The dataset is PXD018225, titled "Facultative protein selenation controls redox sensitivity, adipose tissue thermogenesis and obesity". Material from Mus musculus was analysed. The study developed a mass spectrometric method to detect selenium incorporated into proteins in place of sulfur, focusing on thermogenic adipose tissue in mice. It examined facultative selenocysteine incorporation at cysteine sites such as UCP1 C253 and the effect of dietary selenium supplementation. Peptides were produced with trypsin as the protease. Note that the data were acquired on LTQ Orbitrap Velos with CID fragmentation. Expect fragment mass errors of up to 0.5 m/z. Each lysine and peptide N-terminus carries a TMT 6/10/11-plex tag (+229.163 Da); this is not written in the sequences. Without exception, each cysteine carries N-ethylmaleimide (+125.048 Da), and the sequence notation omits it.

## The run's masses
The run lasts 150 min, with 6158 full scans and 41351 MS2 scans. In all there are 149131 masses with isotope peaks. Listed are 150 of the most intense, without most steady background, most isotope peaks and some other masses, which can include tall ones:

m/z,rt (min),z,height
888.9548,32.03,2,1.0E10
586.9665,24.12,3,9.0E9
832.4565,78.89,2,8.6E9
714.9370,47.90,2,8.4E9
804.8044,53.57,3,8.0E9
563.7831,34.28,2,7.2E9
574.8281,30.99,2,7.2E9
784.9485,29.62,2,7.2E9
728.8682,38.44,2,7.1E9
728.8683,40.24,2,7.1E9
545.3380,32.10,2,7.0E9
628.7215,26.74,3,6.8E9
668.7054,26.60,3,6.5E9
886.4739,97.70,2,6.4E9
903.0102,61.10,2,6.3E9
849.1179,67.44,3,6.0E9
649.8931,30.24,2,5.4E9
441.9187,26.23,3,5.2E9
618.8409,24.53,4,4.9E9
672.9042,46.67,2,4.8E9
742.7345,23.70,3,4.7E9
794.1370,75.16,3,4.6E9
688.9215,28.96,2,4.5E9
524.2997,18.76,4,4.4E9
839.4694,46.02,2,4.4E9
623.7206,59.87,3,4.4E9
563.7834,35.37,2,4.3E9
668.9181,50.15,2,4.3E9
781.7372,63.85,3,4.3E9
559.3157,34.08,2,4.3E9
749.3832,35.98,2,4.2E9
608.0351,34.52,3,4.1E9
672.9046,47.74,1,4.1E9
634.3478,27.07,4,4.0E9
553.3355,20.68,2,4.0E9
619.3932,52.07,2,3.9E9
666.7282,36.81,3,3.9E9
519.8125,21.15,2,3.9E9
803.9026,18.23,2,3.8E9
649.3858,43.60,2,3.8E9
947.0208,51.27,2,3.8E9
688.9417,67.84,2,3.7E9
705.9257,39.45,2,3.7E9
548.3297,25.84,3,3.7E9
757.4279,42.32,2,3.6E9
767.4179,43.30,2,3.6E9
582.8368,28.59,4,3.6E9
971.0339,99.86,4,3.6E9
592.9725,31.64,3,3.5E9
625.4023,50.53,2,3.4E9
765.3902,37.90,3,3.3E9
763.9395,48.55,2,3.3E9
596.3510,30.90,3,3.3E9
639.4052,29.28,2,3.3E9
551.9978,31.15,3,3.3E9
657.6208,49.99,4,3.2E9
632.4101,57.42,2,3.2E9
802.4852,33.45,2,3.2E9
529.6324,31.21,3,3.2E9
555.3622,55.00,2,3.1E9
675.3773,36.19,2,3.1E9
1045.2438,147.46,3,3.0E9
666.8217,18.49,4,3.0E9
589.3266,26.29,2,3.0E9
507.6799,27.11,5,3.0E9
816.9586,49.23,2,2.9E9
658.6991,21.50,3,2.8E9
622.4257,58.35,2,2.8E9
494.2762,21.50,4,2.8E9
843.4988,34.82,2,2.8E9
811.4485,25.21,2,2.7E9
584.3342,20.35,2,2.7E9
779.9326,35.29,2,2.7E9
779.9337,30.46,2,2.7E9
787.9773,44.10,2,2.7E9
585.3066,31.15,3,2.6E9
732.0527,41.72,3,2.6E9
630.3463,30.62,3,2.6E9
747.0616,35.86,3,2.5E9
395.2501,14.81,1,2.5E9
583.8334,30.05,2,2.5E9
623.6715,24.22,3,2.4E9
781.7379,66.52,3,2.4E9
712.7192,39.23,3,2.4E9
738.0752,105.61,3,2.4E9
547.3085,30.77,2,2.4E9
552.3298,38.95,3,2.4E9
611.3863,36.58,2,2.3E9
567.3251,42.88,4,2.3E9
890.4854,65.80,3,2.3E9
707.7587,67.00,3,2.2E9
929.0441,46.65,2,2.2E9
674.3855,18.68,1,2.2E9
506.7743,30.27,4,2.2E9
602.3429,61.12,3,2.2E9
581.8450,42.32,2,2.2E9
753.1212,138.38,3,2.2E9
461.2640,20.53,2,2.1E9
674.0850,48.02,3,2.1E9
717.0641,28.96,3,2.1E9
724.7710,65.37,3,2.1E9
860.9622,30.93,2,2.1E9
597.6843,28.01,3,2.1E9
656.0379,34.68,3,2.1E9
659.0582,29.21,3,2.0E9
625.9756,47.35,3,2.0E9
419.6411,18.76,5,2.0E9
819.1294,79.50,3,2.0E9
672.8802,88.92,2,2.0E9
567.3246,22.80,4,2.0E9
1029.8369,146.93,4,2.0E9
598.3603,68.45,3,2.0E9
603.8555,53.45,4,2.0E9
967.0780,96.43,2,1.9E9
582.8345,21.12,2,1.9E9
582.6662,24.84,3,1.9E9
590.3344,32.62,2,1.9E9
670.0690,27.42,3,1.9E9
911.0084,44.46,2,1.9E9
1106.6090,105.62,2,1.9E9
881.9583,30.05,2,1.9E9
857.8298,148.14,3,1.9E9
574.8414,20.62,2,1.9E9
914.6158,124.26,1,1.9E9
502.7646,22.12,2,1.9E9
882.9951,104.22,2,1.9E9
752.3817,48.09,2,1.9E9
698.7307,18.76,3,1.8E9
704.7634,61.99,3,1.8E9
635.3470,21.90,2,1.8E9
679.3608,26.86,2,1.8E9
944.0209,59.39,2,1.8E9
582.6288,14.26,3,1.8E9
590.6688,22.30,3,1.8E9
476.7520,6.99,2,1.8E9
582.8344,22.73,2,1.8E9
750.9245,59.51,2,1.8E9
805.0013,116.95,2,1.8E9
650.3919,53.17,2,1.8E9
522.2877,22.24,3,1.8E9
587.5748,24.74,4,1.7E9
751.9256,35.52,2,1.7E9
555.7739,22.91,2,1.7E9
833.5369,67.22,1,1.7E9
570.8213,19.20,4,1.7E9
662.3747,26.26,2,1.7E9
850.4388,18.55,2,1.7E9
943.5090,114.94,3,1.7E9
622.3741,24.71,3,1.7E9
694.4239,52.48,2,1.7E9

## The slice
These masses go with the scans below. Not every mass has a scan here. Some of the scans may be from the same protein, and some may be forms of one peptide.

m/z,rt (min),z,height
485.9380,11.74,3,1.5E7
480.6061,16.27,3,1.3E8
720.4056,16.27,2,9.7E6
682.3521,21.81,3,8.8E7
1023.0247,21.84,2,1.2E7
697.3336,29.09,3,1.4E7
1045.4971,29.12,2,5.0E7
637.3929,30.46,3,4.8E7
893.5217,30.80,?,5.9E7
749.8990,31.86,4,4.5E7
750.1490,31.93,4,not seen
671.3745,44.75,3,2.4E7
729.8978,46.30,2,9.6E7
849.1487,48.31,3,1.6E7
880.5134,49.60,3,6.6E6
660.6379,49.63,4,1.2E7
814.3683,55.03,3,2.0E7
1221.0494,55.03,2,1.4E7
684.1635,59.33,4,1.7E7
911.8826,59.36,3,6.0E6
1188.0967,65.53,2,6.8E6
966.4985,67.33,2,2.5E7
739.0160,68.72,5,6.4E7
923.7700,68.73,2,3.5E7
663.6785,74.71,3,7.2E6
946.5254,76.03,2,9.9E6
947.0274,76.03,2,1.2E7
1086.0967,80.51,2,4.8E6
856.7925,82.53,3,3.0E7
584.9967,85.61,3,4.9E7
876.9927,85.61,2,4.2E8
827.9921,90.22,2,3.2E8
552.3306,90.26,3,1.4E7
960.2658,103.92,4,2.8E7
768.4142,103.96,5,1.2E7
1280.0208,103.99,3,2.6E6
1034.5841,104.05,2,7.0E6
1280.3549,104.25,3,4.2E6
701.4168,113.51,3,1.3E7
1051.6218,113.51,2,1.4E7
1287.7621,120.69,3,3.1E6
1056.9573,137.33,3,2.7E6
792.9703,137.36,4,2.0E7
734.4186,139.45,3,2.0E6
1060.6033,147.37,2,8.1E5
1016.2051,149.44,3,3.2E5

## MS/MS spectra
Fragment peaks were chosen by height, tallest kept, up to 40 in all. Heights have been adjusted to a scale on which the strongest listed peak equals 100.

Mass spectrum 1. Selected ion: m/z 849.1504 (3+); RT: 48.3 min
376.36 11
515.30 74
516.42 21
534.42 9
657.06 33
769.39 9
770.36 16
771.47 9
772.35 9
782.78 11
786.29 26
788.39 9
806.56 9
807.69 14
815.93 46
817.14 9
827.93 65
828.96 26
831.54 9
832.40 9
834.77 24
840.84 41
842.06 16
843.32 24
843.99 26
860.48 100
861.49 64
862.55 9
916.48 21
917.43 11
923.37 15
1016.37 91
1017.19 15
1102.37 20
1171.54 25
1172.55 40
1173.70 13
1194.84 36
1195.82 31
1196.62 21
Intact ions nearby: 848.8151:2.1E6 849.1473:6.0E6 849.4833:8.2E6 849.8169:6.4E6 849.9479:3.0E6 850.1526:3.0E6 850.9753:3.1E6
Peak annotations: 376.36 = y1, 534.42 = y3, 860.48 = y7, 815.93 = y12^2, 923.37 = y15^2, 1016.37 = y16^2, 1102.37 = y18^2, 515.30 = b3, 788.39 = b5, 916.48 = b7, 786.29 = b11^2, 806.56 = y12-H2O^2, 770.36 = b5-H2O, 516.42 = b3 13C, 771.47 = b5-H2O 13C, 861.49 = y7 13C, 917.43 = b7 13C
ID: LGDWSGAPSLKDPGATGTK
Est. probability: 99%
From: KICSTOR complex protein SZT2 (Szt2, A2A9C3)

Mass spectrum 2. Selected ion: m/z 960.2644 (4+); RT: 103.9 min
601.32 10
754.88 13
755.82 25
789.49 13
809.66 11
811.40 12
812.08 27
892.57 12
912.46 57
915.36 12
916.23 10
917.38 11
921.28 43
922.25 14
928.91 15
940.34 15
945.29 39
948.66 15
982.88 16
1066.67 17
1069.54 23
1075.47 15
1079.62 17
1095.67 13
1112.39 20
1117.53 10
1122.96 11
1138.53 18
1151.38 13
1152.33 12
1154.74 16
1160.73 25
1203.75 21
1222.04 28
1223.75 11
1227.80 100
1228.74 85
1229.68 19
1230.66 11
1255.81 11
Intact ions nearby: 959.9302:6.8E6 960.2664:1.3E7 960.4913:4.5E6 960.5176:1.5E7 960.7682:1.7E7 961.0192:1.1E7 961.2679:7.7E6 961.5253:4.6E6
Peak annotations: 892.57 = y5, 601.32 = b3, 1138.53 = b15^2, 1075.47 = y7-NH3, 915.36 = b6 or b11^2
ID: ELESQVSCLEKETSELKEAMEQQK
Est. probability: 99%
From: Ribosome-binding protein 1 (Rrbp1, Q99PL5)

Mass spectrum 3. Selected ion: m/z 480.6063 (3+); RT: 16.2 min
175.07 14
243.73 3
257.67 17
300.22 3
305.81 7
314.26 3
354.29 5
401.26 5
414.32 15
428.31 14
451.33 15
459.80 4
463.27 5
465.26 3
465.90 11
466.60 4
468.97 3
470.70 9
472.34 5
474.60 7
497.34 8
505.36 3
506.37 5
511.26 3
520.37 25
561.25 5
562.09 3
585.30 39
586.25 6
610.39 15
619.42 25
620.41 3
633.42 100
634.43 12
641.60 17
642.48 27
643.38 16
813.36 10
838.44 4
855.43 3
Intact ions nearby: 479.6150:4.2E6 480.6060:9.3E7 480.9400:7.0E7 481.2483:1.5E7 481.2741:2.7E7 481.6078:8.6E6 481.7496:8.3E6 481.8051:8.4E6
Peak annotations: 175.07 = y1, 401.26 = y3, 585.30 = y5, 813.36 = y7, 257.67 = b2^2, 314.26 = b3^2, 855.43 = b5, 428.31 = b5^2, 520.37 = b7^2, 633.42 = b9^2, 497.34 = b2-NH3, 610.39 = b3-NH3, 838.44 = b5-NH3, 586.25 = y5 13C
ID: QRLPMPSPER
Est. probability: 99%
From: Large ribosomal subunit protein uL29m (Mrpl47, Q8K2Y7)

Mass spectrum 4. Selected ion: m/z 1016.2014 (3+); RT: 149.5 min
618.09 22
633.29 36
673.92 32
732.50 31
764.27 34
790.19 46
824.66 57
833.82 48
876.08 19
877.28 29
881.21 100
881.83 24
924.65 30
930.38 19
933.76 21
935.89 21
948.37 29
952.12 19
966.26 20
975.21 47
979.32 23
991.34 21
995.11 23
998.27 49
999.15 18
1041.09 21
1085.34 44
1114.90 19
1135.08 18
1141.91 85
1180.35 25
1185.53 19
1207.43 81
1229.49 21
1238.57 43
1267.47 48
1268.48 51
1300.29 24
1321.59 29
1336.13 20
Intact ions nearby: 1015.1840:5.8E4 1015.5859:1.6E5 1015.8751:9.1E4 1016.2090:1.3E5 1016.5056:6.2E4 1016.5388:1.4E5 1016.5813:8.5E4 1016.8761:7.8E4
Peak annotations: 633.29 = y4, 764.27 = y5, 877.28 = y6, 948.37 = y7, 1180.35 = y9, 1267.47 = y10, 732.50 = b13^2, 790.19 = b14^2, 833.82 = b15^2, 933.76 = b17^2, 1085.34 = b20^2, 1141.91 = b21^2, 1207.43 = b22^2, 1321.59 = b23^2, 930.38 = y7-H2O, 924.65 = b17-H2O^2
ID: LGTLHGGLTATLVDSISTMALMCTER selected as M+1
Est. probability: 90%
From: Acyl-coenzyme A thioesterase 13 (Acot13, Q9CQR4)

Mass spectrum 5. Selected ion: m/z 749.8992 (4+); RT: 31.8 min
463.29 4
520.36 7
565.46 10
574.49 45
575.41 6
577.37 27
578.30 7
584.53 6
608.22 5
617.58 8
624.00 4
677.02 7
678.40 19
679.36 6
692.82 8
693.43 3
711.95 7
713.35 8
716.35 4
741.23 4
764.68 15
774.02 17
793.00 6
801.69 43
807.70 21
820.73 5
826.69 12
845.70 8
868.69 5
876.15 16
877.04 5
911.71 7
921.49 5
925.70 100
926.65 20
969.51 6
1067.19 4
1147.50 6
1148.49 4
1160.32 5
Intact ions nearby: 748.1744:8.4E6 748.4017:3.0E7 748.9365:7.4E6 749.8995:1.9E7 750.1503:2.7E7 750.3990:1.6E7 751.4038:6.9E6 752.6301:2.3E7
Peak annotations: 463.29 = y2, 520.36 = y3, 577.37 = y4, 678.40 = y5, 921.49 = y7, 1147.50 = y9, 574.49 = y9^2, 624.00 = y10^2, 969.51 = b7, 876.15 = b14^2, 925.70 = b15^2, 617.58 = b15^3, 1067.19 = b18^2, 1160.32 = b19^2, 774.02 = b19^3, 826.69 = b21^3, 801.69 = b20-H2O^3, 692.82 = b17^3 or y11^2, 807.70 = b13^2 or b20^3, 578.30 = y4 13C, 679.36 = y5 13C, 1148.49 = y9 13C
ID: LSPVVEDGAELHHHVPEGWTGGSK
Est. probability: 90%
From: Ankyrin repeat domain-containing protein SOWAHC (Sowahc, Q8C0J6)

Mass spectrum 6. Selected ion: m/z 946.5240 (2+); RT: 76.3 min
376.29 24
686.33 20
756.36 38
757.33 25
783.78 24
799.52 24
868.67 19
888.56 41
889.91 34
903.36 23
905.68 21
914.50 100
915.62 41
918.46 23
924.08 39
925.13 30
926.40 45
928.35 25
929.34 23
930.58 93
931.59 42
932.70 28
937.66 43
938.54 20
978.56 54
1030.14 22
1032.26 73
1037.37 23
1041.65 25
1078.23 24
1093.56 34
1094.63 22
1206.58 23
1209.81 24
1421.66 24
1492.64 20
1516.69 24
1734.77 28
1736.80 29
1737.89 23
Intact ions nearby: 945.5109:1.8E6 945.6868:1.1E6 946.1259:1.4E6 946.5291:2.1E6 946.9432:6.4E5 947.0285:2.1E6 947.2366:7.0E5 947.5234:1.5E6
Peak annotations: 376.29 = y1, 978.56 = y5, 1093.56 = y6, 1206.58 = y7, 1421.66 = y9, 1492.64 = y10, 686.33 = b5, 799.52 = b6, 914.50 = b7, 1516.69 = b11, 937.66 = p-H2O^2, 915.62 = b7 13C, 1094.63 = y6 13C
ID: AVASQLDCNFLK
Est. probability: 99%
From: 26S proteasome regulatory subunit 10B (Psmc6, P62334)

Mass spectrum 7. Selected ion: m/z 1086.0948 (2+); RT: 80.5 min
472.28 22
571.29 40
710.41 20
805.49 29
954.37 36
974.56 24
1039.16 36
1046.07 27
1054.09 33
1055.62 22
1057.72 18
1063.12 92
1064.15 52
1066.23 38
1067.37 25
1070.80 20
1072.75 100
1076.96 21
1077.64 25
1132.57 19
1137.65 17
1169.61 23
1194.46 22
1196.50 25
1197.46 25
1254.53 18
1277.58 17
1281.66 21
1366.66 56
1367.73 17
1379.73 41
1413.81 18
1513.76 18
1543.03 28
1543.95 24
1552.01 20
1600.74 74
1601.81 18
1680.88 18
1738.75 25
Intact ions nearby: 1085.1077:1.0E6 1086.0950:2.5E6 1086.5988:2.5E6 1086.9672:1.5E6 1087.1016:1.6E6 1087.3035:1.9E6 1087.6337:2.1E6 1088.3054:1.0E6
Peak annotations: 974.56 = y8, 1137.65 = y9, 1194.46 = y10, 1366.66 = y12, 1513.76 = y13, 1600.74 = y14, 472.28 = b2, 571.29 = b3, 805.49 = b5, 1254.53 = b10, 1738.75 = b15, 1076.96 = p-H2O^2, 1367.73 = y12 13C, 1601.81 = y14 13C
ID: EIVSFGS(fo)GYGGNSLLGK
Est. probability: 80%
From: Phosphoenolpyruvate carboxykinase [GTP], mitochondrial (Pck2, Q8BH04), if the peptide is right

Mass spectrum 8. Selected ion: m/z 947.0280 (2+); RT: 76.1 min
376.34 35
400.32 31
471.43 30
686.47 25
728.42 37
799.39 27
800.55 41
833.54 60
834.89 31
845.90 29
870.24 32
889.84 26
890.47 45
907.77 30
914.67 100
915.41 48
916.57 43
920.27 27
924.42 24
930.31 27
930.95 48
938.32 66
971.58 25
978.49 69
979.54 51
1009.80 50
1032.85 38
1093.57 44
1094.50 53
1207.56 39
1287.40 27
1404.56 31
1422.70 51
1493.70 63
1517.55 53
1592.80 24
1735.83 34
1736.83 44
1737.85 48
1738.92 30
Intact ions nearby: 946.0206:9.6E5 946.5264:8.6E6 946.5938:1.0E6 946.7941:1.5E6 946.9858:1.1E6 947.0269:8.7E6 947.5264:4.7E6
Compared with scan 6, this peptide measures about 1.01 Da heavier. The peaks in common include that scan's b5, b6, b7 and y1.
Peak annotations: 376.34 = y1, 1094.50 = y6, 1207.56 = y7, 1422.70 = y9, 1493.70 = y10, 1592.80 = y11, 400.32 = b2, 471.43 = b3, 686.47 = b5, 799.39 = b6, 914.67 = b7, 1404.56 = b10, 1517.55 = b11, 938.32 = p-H2O^2
ID: AVASQLDCN(deam)FLK
Est. probability: 85%
From: 26S proteasome regulatory subunit 10B (Psmc6, P62334)

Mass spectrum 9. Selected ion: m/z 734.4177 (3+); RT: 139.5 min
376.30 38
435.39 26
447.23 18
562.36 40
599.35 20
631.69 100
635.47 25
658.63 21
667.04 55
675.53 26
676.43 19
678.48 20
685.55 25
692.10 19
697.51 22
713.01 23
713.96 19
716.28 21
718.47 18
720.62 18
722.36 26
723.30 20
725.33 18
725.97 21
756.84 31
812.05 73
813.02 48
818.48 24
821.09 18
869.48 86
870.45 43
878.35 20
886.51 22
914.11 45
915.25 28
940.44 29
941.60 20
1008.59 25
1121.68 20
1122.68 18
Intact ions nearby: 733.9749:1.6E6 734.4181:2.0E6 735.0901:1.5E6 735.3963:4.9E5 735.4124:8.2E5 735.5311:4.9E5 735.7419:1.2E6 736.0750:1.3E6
Peak annotations: 869.48 = y9, 435.39 = y9^2, 940.44 = y10, 697.51 = b4, 667.04 = b9^2, 870.45 = y9 13C, 941.60 = y10 13C
ID: LQLLTYNWAPDLGAALGR
Est. probability: 60%
From: KICSTOR complex protein SZT2 (Szt2, A2A9C3), if the peptide is right

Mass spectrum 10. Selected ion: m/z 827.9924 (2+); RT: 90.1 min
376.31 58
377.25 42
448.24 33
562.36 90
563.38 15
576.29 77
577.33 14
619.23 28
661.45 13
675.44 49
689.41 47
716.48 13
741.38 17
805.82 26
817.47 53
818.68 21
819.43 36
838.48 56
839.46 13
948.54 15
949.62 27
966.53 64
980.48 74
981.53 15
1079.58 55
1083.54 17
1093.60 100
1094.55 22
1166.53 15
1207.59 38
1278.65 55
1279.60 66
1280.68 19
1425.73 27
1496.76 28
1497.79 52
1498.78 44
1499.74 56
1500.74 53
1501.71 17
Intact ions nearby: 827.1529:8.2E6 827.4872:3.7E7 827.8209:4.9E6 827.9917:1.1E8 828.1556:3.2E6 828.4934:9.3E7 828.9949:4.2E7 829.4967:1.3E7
Peak annotations: 376.31 = y1, 562.36 = y2, 675.44 = y3, 838.48 = y4, 966.53 = y5, 1079.58 = y6, 1207.59 = y7, 1278.65 = y8, 448.24 = b2, 576.29 = b3, 689.41 = b4, 817.47 = b5, 980.48 = b6, 1093.60 = b7, 1279.60 = b8, 948.54 = y5-H2O, 661.45 = a4, 819.43 = p-H2O^2, 563.38 = y2 13C, 577.33 = b3 13C, 839.46 = y4 13C, 981.53 = b6 13C, 1094.55 = b7 13C, 1280.68 = b8 13C
ID: FAQLQYLWK
Est. probability: 99%
From: Solute carrier family 66 member 3 (Slc66a3, Q8C6U2)

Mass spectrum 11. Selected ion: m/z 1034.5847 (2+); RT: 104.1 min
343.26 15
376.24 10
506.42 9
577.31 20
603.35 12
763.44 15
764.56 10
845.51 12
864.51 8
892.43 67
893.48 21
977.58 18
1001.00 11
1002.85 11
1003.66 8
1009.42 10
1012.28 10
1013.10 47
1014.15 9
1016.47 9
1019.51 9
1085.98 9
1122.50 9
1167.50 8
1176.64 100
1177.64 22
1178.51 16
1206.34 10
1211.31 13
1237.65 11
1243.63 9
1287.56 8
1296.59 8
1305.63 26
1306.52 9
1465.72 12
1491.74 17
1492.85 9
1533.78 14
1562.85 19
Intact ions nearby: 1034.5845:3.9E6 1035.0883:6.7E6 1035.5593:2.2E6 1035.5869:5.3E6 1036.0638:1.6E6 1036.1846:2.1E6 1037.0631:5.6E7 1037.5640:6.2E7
Peak annotations: 376.24 = y1, 603.35 = y3, 845.51 = y5, 1176.64 = y8, 1305.63 = y9, 1491.74 = y10, 1562.85 = y11, 343.26 = b1, 506.42 = b2, 577.31 = b3, 763.44 = b4, 892.43 = b5, 1465.72 = b10, 1287.56 = y9-H2O, 864.51 = a5, 764.56 = b4 13C, 893.48 = b5 13C, 1177.64 = y8 13C, 1306.52 = y9 13C, 1492.85 = y10 13C
ID: LYAWEPSFLEQVK
Est. probability: 99%
From: ATP-binding cassette sub-family C member 3 (Abcc3, B2RX12)

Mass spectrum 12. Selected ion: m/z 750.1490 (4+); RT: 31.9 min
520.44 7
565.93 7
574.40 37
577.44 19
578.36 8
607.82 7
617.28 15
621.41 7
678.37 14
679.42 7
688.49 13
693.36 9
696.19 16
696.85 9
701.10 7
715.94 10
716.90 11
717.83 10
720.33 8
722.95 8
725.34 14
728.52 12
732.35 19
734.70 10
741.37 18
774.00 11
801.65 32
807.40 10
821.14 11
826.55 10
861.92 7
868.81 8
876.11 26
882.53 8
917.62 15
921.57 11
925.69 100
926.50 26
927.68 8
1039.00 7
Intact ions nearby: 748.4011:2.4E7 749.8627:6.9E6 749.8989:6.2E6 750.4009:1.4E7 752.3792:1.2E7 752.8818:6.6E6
Peak annotations: 520.44 = y3, 577.44 = y4, 678.37 = y5, 921.57 = y7, 574.40 = y9^2, 725.34 = b5, 807.40 = b13^2, 876.11 = b14^2, 925.69 = b15^2, 774.00 = b19^3, 801.65 = b20-H2O^3, 826.55 = a6 or b21^3, 578.36 = y4 13C, 679.42 = y5 13C
ID: LSPVVEDGAELHHHVPEGWTGGSK selected as M+1
Est. probability: 90%
From: Ankyrin repeat domain-containing protein SOWAHC (Sowahc, Q8C0J6)

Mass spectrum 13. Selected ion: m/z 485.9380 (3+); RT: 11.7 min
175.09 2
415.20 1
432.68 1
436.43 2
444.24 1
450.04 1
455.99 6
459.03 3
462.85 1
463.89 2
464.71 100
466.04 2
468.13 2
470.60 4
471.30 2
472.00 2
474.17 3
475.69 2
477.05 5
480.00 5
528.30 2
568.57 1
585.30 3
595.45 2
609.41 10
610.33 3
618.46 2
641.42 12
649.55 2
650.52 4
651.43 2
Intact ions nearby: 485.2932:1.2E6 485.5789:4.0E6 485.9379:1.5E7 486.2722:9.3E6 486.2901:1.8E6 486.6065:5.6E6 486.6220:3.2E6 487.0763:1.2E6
Against scan 3, the neutral mass is about 16.00 Da heavier. The peaks in common include that scan's y1 and y5. Shifted by that mass, divided by the ion's charge: scan 3's b9^2 to 641.42.
Peak annotations: 175.09 = y1, 585.30 = y5, 641.42 = b9^2, 609.41 = b3-H2O, 480.00 = p-H2O^3
ID: QRLPM(ox)PSPER
Est. probability: 99%
From: Large ribosomal subunit protein uL29m (Mrpl47, Q8K2Y7)

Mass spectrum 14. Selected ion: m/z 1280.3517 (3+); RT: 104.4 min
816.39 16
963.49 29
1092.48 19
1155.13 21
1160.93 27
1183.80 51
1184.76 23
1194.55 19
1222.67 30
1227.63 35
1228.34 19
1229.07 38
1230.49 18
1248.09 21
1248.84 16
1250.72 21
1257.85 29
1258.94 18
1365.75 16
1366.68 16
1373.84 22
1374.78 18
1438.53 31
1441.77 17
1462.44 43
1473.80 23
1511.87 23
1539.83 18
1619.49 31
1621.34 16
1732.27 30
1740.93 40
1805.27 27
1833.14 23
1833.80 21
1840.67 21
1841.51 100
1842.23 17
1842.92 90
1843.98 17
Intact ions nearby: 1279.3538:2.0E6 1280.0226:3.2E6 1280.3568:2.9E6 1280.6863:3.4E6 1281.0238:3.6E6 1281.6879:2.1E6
Peak annotations: 963.49 = y6, 1092.48 = y7, 1183.80 = y14^2, 1248.09 = y15^2, 1462.44 = y18^2, 1511.87 = y19^2, 1619.49 = y21^2, 1160.93 = y23^3, 816.39 = b5, 1230.49 = b8, 1373.84 = b17^2, 1438.53 = b18^2, 1473.80 = b19^2
ID: ELESQVSCLEKETSELKEAMEQQK selected as M+1
Est. probability: 90%
From: Ribosome-binding protein 1 (Rrbp1, Q99PL5)

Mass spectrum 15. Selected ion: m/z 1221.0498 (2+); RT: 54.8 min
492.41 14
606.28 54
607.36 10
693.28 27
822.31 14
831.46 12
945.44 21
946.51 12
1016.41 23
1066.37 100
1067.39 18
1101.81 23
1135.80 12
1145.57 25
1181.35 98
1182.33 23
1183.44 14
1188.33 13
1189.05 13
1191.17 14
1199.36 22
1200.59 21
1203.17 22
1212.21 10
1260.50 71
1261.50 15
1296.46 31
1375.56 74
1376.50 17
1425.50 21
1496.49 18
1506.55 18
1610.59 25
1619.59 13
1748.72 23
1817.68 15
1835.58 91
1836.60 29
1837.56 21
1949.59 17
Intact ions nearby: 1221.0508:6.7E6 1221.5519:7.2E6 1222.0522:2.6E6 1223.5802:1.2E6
Peak annotations: 693.28 = y5, 822.31 = y6, 1066.37 = y8, 1181.35 = y9, 1296.46 = y10, 1425.50 = y11, 1496.49 = y12, 1610.59 = y13, 1835.58 = y15, 1949.59 = y16, 492.41 = b2, 606.28 = b3, 831.46 = b5, 945.44 = b6, 1016.41 = b7, 1145.57 = b8, 1260.50 = b9, 1375.56 = b10, 1506.55 = b11, 1619.59 = b12, 1748.72 = b13, 1817.68 = y15-H2O, 1212.21 = p-H2O^2, 607.36 = b3 13C, 946.51 = b6 13C, 1067.39 = y8 13C, 1182.33 = y9 13C, 1261.50 = b9 13C, 1376.50 = b10 13C, 1836.60 = y15 13C
ID: VYNPQNAEDDMIEMEEER
Est. probability: 99%
From: Nucleobindin-2 (Nucb2, P81117)

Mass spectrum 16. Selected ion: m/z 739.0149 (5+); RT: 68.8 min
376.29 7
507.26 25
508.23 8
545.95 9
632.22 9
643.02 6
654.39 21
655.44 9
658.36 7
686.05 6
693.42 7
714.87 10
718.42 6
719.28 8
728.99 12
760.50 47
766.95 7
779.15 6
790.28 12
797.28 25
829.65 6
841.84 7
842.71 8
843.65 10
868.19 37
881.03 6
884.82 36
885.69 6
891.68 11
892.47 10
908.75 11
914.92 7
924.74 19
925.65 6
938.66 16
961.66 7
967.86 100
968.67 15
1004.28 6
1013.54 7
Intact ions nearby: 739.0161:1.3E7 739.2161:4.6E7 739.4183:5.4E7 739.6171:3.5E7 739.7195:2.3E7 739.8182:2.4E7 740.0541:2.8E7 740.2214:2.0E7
Peak annotations: 376.29 = y1, 507.26 = y2, 654.39 = y3, 545.95 = y7^2, 938.66 = y12^2, 1004.28 = y13^2, 714.87 = b10^2, 779.15 = b11^2, 908.75 = b13^2, 868.19 = b18^3, 891.68 = b19^3, 924.74 = b20^3, 967.86 = b21^3, 508.23 = y2 13C, 655.44 = y3 13C
ID: VGTVIGSNKLEQMPSKEDAVEHFMK
Est. probability: 99%
From: a variant or close relative of Poly [ADP-ribose] polymerase 1 (Parp1, P11103)

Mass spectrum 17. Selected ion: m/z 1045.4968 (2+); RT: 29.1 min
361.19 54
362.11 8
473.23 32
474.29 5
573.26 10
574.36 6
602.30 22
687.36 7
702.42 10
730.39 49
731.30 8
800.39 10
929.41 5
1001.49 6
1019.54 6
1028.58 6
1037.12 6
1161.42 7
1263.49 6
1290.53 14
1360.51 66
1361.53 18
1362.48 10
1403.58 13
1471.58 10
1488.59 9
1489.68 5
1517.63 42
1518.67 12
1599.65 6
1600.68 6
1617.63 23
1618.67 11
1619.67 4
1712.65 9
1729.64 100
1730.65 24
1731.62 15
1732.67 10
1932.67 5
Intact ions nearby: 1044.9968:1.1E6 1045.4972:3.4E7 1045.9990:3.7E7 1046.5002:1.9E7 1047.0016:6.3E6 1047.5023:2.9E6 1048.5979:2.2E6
Peak annotations: 361.19 = y2, 573.26 = y4, 687.36 = y5, 800.39 = y6, 929.41 = y7, 1263.49 = y10, 1360.51 = y11, 1488.59 = y12, 1617.63 = y13, 1732.67 = y14, 473.23 = b2, 602.30 = b3, 730.39 = b4, 1161.42 = b8, 1290.53 = b9, 1403.58 = b10, 1517.63 = b11, 1729.64 = b13, 1471.58 = y12-NH3, 1599.65 = y13-H2O, 1712.65 = b13-NH3, 702.42 = a4, 1019.54 = a7, 362.11 = y2 13C, 474.29 = b2 13C, 731.30 = b4 13C, 1361.53 = y11 13C, 1518.67 = b11 13C, 1618.67 = y13 13C, 1730.65 = b13 13C
ID: QDEQPGYNELNPDWR
Est. probability: 99%
From: Neuroblastoma amplified sequence (Nbas, E9Q411)

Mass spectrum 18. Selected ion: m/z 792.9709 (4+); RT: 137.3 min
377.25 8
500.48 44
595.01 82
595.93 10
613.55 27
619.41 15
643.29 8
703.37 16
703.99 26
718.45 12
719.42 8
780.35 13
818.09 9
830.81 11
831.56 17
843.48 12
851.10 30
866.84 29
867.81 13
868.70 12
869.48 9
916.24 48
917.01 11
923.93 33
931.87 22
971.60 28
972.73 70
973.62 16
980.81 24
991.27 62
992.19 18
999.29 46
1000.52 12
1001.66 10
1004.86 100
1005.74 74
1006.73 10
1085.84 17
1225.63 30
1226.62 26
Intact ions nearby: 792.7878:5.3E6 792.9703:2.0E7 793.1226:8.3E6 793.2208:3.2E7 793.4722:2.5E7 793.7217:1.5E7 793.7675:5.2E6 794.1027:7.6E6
Peak annotations: 500.48 = y6^2, 1225.63 = y8, 613.55 = y8^2, 991.27 = y14^2, 780.35 = y15^3, 818.09 = y16^3, 851.10 = y17^3, 931.87 = y19^3, 377.25 = b1, 619.41 = b3, 718.45 = b4, 831.56 = b5, 595.01 = b6^2, 866.84 = b10^2, 916.24 = b11^2, 972.73 = b12^2, 1085.84 = b14^2, 923.93 = b17^3, 999.29 = b19^3 or y6, 1226.62 = y8 13C
ID: FLEVIKPFCAVLPEIQKPER
Est. probability: 99%
From: Protein transport protein Sec61 subunit alpha isoform 2 (Sec61a2, Q9JLR1)

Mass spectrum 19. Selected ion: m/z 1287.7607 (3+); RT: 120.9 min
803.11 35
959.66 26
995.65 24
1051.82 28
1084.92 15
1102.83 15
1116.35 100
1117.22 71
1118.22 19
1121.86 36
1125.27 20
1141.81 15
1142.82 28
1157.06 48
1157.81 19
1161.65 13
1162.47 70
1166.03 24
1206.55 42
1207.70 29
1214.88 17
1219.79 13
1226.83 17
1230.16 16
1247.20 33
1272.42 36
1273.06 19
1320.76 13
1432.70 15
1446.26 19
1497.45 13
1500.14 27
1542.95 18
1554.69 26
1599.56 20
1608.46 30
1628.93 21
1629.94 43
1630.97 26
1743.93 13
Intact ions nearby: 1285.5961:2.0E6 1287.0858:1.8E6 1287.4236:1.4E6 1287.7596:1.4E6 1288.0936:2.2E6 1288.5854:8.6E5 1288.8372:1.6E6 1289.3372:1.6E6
Peak annotations: 1432.70 = y11, 1628.93 = y13, 803.11 = b8^2, 959.66 = b11^2, 1051.82 = b13^2, 1116.35 = b14^2, 1162.47 = b26^3
ID: KLTDKSEDALEALEPVLTSQNILSISK selected as M+2
Est. probability: 20%
Close rivals: KLTDKSEDALEALEPVLTSQN(deam)ILSISK selected as M+1 20%; KLTDKSEDALEALEPVLTSQ(deam)NILSISK selected as M+1 20%
The extra dalton could be deamidation or an isotope peak.
From: Neuroblastoma amplified sequence (Nbas, E9Q411), if the peptide is right

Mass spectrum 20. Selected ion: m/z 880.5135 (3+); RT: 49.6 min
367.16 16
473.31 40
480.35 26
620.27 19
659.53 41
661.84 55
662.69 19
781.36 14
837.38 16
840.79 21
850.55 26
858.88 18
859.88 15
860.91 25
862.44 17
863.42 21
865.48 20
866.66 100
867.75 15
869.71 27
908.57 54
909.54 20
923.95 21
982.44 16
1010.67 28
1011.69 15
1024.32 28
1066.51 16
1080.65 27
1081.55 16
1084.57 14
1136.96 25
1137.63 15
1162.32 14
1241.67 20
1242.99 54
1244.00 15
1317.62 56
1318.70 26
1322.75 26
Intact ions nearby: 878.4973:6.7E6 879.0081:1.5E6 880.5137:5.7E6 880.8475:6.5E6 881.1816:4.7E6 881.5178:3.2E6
Peak annotations: 473.31 = y2, 620.27 = y3, 1317.62 = y9, 659.53 = y9^2, 866.66 = y11^2, 923.95 = y12^2, 1024.32 = y14^2, 1080.65 = y15^2, 1136.96 = y16^2, 367.16 = b1, 480.35 = b2, 908.57 = b6, 1322.75 = b8, 661.84 = b8^2, 1010.67 = b14^2, 1084.57 = b15^2, 909.54 = b6 13C, 1318.70 = y9 13C
ID: HIITVDGKPPTWSEFPK
Est. probability: 99%
From: Fatty acid CoA ligase Acsl3 (Acsl3, Q9CZW4)

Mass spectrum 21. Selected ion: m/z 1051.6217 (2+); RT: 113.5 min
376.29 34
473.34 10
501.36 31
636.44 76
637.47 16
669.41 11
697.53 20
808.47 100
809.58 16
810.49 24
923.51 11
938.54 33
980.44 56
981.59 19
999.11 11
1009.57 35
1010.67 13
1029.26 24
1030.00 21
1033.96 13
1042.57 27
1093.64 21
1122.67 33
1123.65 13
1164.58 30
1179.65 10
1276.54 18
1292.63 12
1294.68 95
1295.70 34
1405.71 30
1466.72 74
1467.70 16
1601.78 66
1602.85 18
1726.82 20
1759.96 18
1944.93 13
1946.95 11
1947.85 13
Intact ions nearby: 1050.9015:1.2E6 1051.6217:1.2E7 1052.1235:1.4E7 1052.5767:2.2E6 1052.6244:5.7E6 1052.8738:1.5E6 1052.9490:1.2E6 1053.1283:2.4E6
Peak annotations: 376.29 = y1, 636.44 = y3, 808.47 = y5, 923.51 = y6, 980.44 = y7, 1093.64 = y8, 1164.58 = y9, 1292.63 = y10, 1405.71 = y11, 1601.78 = y13, 1759.96 = y15, 501.36 = b3, 697.53 = b5, 810.49 = b6, 938.54 = b7, 1009.57 = b8, 1122.67 = b9, 1179.65 = b10, 1294.68 = b11, 1466.72 = b13, 1726.82 = b15, 473.34 = a3, 669.41 = a5, 1042.57 = p-H2O^2, 637.47 = y3 13C, 809.58 = y5 13C, 981.59 = y7 13C, 1010.67 = b8 13C, 1123.65 = b9 13C, 1295.70 = b11 13C, 1467.70 = b13 13C, 1602.85 = y13 13C
ID: LGTPVLQALGDGDFIK
Est. probability: 99%
From: Phosphoenolpyruvate carboxykinase [GTP], mitochondrial (Pck2, Q8BH04)

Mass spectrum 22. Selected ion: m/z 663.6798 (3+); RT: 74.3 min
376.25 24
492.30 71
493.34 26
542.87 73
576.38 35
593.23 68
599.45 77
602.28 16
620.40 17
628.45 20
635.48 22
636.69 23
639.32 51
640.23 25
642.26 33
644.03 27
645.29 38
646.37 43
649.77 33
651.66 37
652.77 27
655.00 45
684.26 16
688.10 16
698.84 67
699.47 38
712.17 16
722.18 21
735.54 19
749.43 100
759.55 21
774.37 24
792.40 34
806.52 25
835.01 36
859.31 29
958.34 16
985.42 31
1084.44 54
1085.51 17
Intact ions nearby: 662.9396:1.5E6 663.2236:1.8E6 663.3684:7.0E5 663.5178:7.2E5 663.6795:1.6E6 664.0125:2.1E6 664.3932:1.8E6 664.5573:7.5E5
Peak annotations: 492.30 = y4, 593.23 = y5, 792.40 = y7, 628.45 = b4, 985.42 = b6, 1084.44 = b7, 542.87 = b7^2, 599.45 = b8^2, 698.84 = b10^2, 749.43 = b11^2, 774.37 = y7-H2O, 493.34 = y4 13C, 1085.51 = b7 13C
ID: LMPGCEVIQATPYGR
Est. probability: 90%
From: DENN domain-containing protein 4C (Dennd4c, A6H8H2)

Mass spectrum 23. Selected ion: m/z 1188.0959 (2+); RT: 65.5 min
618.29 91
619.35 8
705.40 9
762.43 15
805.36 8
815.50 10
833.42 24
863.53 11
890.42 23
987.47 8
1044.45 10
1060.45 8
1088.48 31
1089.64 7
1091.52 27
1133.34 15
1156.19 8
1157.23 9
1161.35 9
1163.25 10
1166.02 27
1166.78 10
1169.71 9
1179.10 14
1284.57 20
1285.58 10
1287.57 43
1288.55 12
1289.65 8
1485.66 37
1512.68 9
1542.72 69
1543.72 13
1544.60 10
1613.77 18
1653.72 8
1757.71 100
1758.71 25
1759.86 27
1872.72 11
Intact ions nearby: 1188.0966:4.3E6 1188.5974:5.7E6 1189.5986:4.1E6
Peak annotations: 762.43 = y6, 863.53 = y7, 1091.52 = y8, 1287.57 = y10, 1485.66 = y12, 1542.72 = y13, 1757.71 = y15, 1872.72 = y16, 618.29 = b4, 705.40 = b5, 833.42 = b6, 890.42 = b7, 987.47 = b8, 1088.48 = b9, 1284.57 = b11, 1512.68 = b12, 1613.77 = b13, 1653.72 = y14-NH3, 815.50 = b6-H2O, 805.36 = a6, 1179.10 = p-H2O^2, 619.35 = b4 13C, 1089.64 = b9 13C, 1285.58 = b11 13C, 1288.55 = y10 13C, 1543.72 = y13 13C, 1758.71 = y15 13C
ID: SSVDSQGPTPVCTPTFLER
Est. probability: 99%
From: MKI67 FHA domain-interacting nucleolar phosphoprotein (Nifk, Q91VE6)

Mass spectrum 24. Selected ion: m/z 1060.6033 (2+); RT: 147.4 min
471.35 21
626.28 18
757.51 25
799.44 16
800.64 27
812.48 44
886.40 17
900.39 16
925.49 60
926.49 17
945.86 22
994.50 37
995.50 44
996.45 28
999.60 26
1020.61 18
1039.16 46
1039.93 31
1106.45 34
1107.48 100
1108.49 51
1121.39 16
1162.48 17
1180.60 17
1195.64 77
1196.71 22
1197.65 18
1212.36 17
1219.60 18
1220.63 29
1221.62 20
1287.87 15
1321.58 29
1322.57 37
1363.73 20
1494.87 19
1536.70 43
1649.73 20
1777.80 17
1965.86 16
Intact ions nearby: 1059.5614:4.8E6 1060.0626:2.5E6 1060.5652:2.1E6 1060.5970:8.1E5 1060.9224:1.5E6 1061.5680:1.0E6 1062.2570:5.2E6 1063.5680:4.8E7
Peak annotations: 626.28 = y3, 757.51 = y4, 886.40 = y5, 999.60 = y6, 1195.64 = y8, 1536.70 = y10, 1649.73 = y11, 1777.80 = y12, 471.35 = b2, 812.48 = b4, 925.49 = b5, 1363.73 = b9, 1494.87 = b10, 926.49 = b5 13C, 1196.71 = y8 13C
ID: LQLCLPVLEMYSK
Est. probability: 99%
From: Exocyst complex component 6 (Exoc6, Q8R313)

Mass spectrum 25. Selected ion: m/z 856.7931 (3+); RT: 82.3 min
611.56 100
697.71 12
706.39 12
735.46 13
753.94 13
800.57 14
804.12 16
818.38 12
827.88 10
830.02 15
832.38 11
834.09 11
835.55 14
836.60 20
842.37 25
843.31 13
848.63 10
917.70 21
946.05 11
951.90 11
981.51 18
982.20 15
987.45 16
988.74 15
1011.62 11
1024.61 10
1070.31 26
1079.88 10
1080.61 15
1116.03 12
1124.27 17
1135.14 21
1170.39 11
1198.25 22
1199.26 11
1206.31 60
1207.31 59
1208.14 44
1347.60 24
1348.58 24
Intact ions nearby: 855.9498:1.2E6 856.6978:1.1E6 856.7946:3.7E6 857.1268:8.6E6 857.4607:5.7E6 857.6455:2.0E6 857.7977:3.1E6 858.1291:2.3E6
Peak annotations: 735.46 = y7, 611.56 = y9^2, 697.71 = y11^2, 753.94 = y12^2, 818.38 = y13^2, 988.74 = y15^2, 1070.31 = y16^2, 706.39 = b4, 1347.60 = b9, 917.70 = b11^2, 946.05 = b12^2, 981.51 = b13^2, 1124.27 = b16^2, 1348.58 = b9 13C
ID: AEYLCQIGDKEGALTAFR
Est. probability: 99%
From: 26S proteasome non-ATPase regulatory subunit 6 (Psmd6, Q99JI4)

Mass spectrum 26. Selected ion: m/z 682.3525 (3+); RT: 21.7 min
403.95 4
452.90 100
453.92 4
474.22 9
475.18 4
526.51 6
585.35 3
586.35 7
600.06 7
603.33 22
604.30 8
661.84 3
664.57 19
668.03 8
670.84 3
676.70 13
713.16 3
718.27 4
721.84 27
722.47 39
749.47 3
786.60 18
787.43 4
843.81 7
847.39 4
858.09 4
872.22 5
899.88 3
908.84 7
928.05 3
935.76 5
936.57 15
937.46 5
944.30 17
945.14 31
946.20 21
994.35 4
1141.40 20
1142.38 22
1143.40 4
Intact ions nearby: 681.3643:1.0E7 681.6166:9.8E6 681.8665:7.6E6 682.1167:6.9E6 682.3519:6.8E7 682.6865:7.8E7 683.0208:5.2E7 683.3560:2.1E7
Peak annotations: 474.22 = y4, 603.33 = y5, 718.27 = y6, 847.39 = y7, 994.35 = y8, 1141.40 = y9, 858.09 = y12^2, 452.90 = b4^2, 526.51 = b5^2, 600.06 = b6^2, 664.57 = b7^2, 721.84 = b8^2, 786.60 = b9^2, 585.35 = y5-H2O, 676.70 = p-H2O^3, 475.18 = y4 13C, 604.30 = y5 13C
ID: TKTDFFEDENGQR
Est. probability: 99%
From: Fatty acid CoA ligase Acsl3 (Acsl3, Q9CZW4)

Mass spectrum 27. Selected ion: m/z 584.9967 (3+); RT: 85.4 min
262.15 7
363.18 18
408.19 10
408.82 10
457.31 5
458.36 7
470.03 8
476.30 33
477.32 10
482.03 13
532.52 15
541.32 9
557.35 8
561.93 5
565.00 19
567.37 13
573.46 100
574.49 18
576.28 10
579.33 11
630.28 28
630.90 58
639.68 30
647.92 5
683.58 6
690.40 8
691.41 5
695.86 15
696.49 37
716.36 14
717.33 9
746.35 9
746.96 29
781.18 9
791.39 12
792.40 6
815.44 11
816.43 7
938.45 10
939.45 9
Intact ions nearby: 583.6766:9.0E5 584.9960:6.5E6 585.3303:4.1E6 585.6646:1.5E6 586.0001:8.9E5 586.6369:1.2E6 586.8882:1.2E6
Peak annotations: 262.15 = y2, 363.18 = y3, 476.30 = y4, 690.40 = y6, 791.39 = y7, 938.45 = y8, 470.03 = y8^2, 576.28 = y10^2, 683.58 = y12^2, 716.36 = b5, 815.44 = b6, 408.19 = b6^2, 482.03 = b7^2, 532.52 = b8^2, 639.68 = b10^2, 695.86 = b11^2, 746.35 = b12^2, 458.36 = y4-H2O, 567.37 = y10-H2O^2, 630.28 = b10-H2O^2, 579.33 = p-H2O^3, 477.32 = y4 13C, 792.40 = y7 13C, 816.43 = b6 13C
ID: GTDVNVFTTILTSR
Est. probability: 99%
From: Annexin A1 (Anxa1, P10107)

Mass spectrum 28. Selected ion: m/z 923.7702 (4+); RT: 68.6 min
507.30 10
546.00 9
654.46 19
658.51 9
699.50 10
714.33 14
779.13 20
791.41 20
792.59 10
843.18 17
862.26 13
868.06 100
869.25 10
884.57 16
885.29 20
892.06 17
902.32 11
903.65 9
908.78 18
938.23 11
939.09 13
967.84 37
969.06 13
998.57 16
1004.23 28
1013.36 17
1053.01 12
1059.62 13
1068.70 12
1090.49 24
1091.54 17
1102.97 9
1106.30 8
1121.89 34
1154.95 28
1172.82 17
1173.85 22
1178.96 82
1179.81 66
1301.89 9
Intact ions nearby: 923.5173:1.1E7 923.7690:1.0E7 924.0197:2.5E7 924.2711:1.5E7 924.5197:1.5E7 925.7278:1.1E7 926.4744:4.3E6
Peak annotations: 507.30 = y2, 654.46 = y3, 791.41 = y4, 1090.49 = y7, 546.00 = y7^2, 1004.23 = y13^2, 1121.89 = y24^3, 699.50 = b5, 714.33 = b10^2, 779.13 = b11^2, 843.18 = b12^2, 908.78 = b13^2, 1178.96 = b16^2, 868.06 = b18^3, 967.84 = b21^3, 1013.36 = b22^3, 792.59 = y4 13C, 1091.54 = y7 13C
ID: VGTVIGSNKLEQMPSKEDAVEHFMK selected as M+1
Est. probability: 95%
From: a variant or close relative of Poly [ADP-ribose] polymerase 1 (Parp1, P11103)

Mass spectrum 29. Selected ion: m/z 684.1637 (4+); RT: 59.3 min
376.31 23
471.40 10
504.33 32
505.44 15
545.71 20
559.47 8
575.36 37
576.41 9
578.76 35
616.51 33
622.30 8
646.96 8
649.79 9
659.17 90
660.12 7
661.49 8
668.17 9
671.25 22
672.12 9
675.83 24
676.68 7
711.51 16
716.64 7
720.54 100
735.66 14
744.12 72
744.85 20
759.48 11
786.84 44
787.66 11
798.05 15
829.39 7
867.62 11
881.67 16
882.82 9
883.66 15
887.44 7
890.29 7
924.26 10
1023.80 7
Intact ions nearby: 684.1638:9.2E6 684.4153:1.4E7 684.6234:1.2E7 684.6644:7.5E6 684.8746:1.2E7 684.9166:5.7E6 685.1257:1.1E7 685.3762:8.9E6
Peak annotations: 376.31 = y1, 504.33 = y2, 575.36 = y3, 759.48 = y5, 887.44 = y6, 545.71 = b12^3, 867.62 = b13^2, 578.76 = b13^3, 924.26 = b14^2, 616.51 = b14^3, 659.17 = b15^3, 1023.80 = b16^2, 720.54 = b17^3, 744.12 = b18^3, 786.84 = b19^3, 576.41 = y3 13C
ID: SDAAKPLLGHDAVIQALAQK
Est. probability: 90%
From: Calmodulin-regulated spectrin-associated protein 2 (Camsap2, Q8C1B1)

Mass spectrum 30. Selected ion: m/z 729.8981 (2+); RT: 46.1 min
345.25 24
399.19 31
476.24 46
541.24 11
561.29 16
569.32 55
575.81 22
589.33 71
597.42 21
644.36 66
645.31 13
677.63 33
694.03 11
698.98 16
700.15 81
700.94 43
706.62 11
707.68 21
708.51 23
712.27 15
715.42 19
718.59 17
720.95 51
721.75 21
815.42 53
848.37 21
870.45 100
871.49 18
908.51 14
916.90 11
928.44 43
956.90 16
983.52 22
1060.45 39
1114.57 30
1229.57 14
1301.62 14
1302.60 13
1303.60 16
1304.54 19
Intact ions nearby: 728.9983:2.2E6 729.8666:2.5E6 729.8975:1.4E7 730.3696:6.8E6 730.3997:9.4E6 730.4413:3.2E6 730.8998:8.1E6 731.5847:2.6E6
Peak annotations: 644.36 = y6, 870.45 = y8, 983.52 = y9, 1114.57 = y10, 345.25 = b1, 476.24 = b2, 589.33 = b3, 815.42 = b5, 928.44 = b6, 561.29 = a3, 720.95 = p-H2O^2, 645.31 = y6 13C, 871.49 = y8 13C
ID: DMLPELPSATR
Est. probability: 99%
From: Glutamyl-tRNA(Gln) amidotransferase subunit B, mitochondrial (Gatb, Q99JT1)

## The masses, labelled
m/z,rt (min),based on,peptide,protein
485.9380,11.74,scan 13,QRLPM(ox)PSPER,Mrpl47
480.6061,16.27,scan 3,QRLPMPSPER,Mrpl47
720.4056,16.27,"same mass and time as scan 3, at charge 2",QRLPMPSPER,Mrpl47
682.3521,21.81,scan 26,TKTDFFEDENGQR,Acsl3
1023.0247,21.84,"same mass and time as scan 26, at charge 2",TKTDFFEDENGQR,Acsl3
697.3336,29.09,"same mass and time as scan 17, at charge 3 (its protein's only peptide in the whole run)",QDEQPGYNELNPDWR,Nbas (rests on one peptide)
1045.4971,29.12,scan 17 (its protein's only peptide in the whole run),QDEQPGYNELNPDWR,Nbas (rests on one peptide)
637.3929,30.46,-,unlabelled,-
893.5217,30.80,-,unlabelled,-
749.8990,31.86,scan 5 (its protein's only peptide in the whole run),LSPVVEDGAELHHHVPEGWTGGSK,Sowahc (rests on one peptide)
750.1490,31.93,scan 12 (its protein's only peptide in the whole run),LSPVVEDGAELHHHVPEGWTGGSK selected as M+1,Sowahc (rests on one peptide)
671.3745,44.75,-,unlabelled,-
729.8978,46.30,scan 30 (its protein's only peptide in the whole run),DMLPELPSATR,Gatb (rests on one peptide)
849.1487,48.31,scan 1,LGDWSGAPSLKDPGATGTK,Szt2
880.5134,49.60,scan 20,HIITVDGKPPTWSEFPK,Acsl3
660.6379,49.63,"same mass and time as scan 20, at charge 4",HIITVDGKPPTWSEFPK,Acsl3
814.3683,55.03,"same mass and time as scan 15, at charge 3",VYNPQNAEDDMIEMEEER,Nucb2
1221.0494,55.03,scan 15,VYNPQNAEDDMIEMEEER,Nucb2
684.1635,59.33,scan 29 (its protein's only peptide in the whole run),SDAAKPLLGHDAVIQALAQK,Camsap2 (rests on one peptide)
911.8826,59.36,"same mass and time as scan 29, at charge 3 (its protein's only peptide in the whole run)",SDAAKPLLGHDAVIQALAQK,Camsap2 (rests on one peptide)
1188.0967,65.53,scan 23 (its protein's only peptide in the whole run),SSVDSQGPTPVCTPTFLER,Nifk (rests on one peptide)
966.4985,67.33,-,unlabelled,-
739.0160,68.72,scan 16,VGTVIGSNKLEQMPSKEDAVEHFMK,a variant or close relative of Parp1
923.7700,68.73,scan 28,VGTVIGSNKLEQMPSKEDAVEHFMK selected as M+1,a variant or close relative of Parp1
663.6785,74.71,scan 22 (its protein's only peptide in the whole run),LMPGCEVIQATPYGR,Dennd4c (rests on one peptide)
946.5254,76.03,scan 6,AVASQLDCNFLK,Psmc6
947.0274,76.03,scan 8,AVASQLDCN(deam)FLK,Psmc6
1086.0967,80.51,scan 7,EIVSFGS(fo)GYGGNSLLGK (uncertain),"Pck2, if the peptide is right"
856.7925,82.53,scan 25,AEYLCQIGDKEGALTAFR,Psmd6
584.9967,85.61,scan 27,GTDVNVFTTILTSR,Anxa1
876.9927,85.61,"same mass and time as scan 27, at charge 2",GTDVNVFTTILTSR,Anxa1
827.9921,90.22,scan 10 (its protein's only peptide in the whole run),FAQLQYLWK,Slc66a3 (rests on one peptide)
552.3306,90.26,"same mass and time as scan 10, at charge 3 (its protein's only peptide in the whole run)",FAQLQYLWK,Slc66a3 (rests on one peptide)
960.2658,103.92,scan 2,ELESQVSCLEKETSELKEAMEQQK,Rrbp1
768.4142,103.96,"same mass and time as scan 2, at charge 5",ELESQVSCLEKETSELKEAMEQQK,Rrbp1
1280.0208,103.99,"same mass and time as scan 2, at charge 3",ELESQVSCLEKETSELKEAMEQQK,Rrbp1
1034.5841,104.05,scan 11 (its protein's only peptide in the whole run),LYAWEPSFLEQVK,Abcc3 (rests on one peptide)
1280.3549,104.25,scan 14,ELESQVSCLEKETSELKEAMEQQK selected as M+1,Rrbp1
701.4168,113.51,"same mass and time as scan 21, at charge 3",LGTPVLQALGDGDFIK,Pck2
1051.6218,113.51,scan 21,LGTPVLQALGDGDFIK,Pck2
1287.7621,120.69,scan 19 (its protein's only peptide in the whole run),KLTDKSEDALEALEPVLTSQNILSISK selected as M+2 (only a guess),"Nbas, if the peptide is right (rests on one peptide)"
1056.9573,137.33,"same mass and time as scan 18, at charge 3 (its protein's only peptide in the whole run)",FLEVIKPFCAVLPEIQKPER,Sec61a2 (rests on one peptide)
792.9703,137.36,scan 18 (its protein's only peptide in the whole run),FLEVIKPFCAVLPEIQKPER,Sec61a2 (rests on one peptide)
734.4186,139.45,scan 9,LQLLTYNWAPDLGAALGR (uncertain),"Szt2, if the peptide is right"
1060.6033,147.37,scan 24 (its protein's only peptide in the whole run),LQLCLPVLEMYSK,Exoc6 (rests on one peptide)
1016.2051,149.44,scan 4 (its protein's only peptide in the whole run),LGTLHGGLTATLVDSISTMALMCTER selected as M+1,Acot13 (rests on one peptide)

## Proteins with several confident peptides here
- Scans 20 and 26: 2 peptides of Fatty acid CoA ligase Acsl3 (Acsl3, Q9CZW4). These scans cover residues 233-249 and 546-558 of its 720 residues.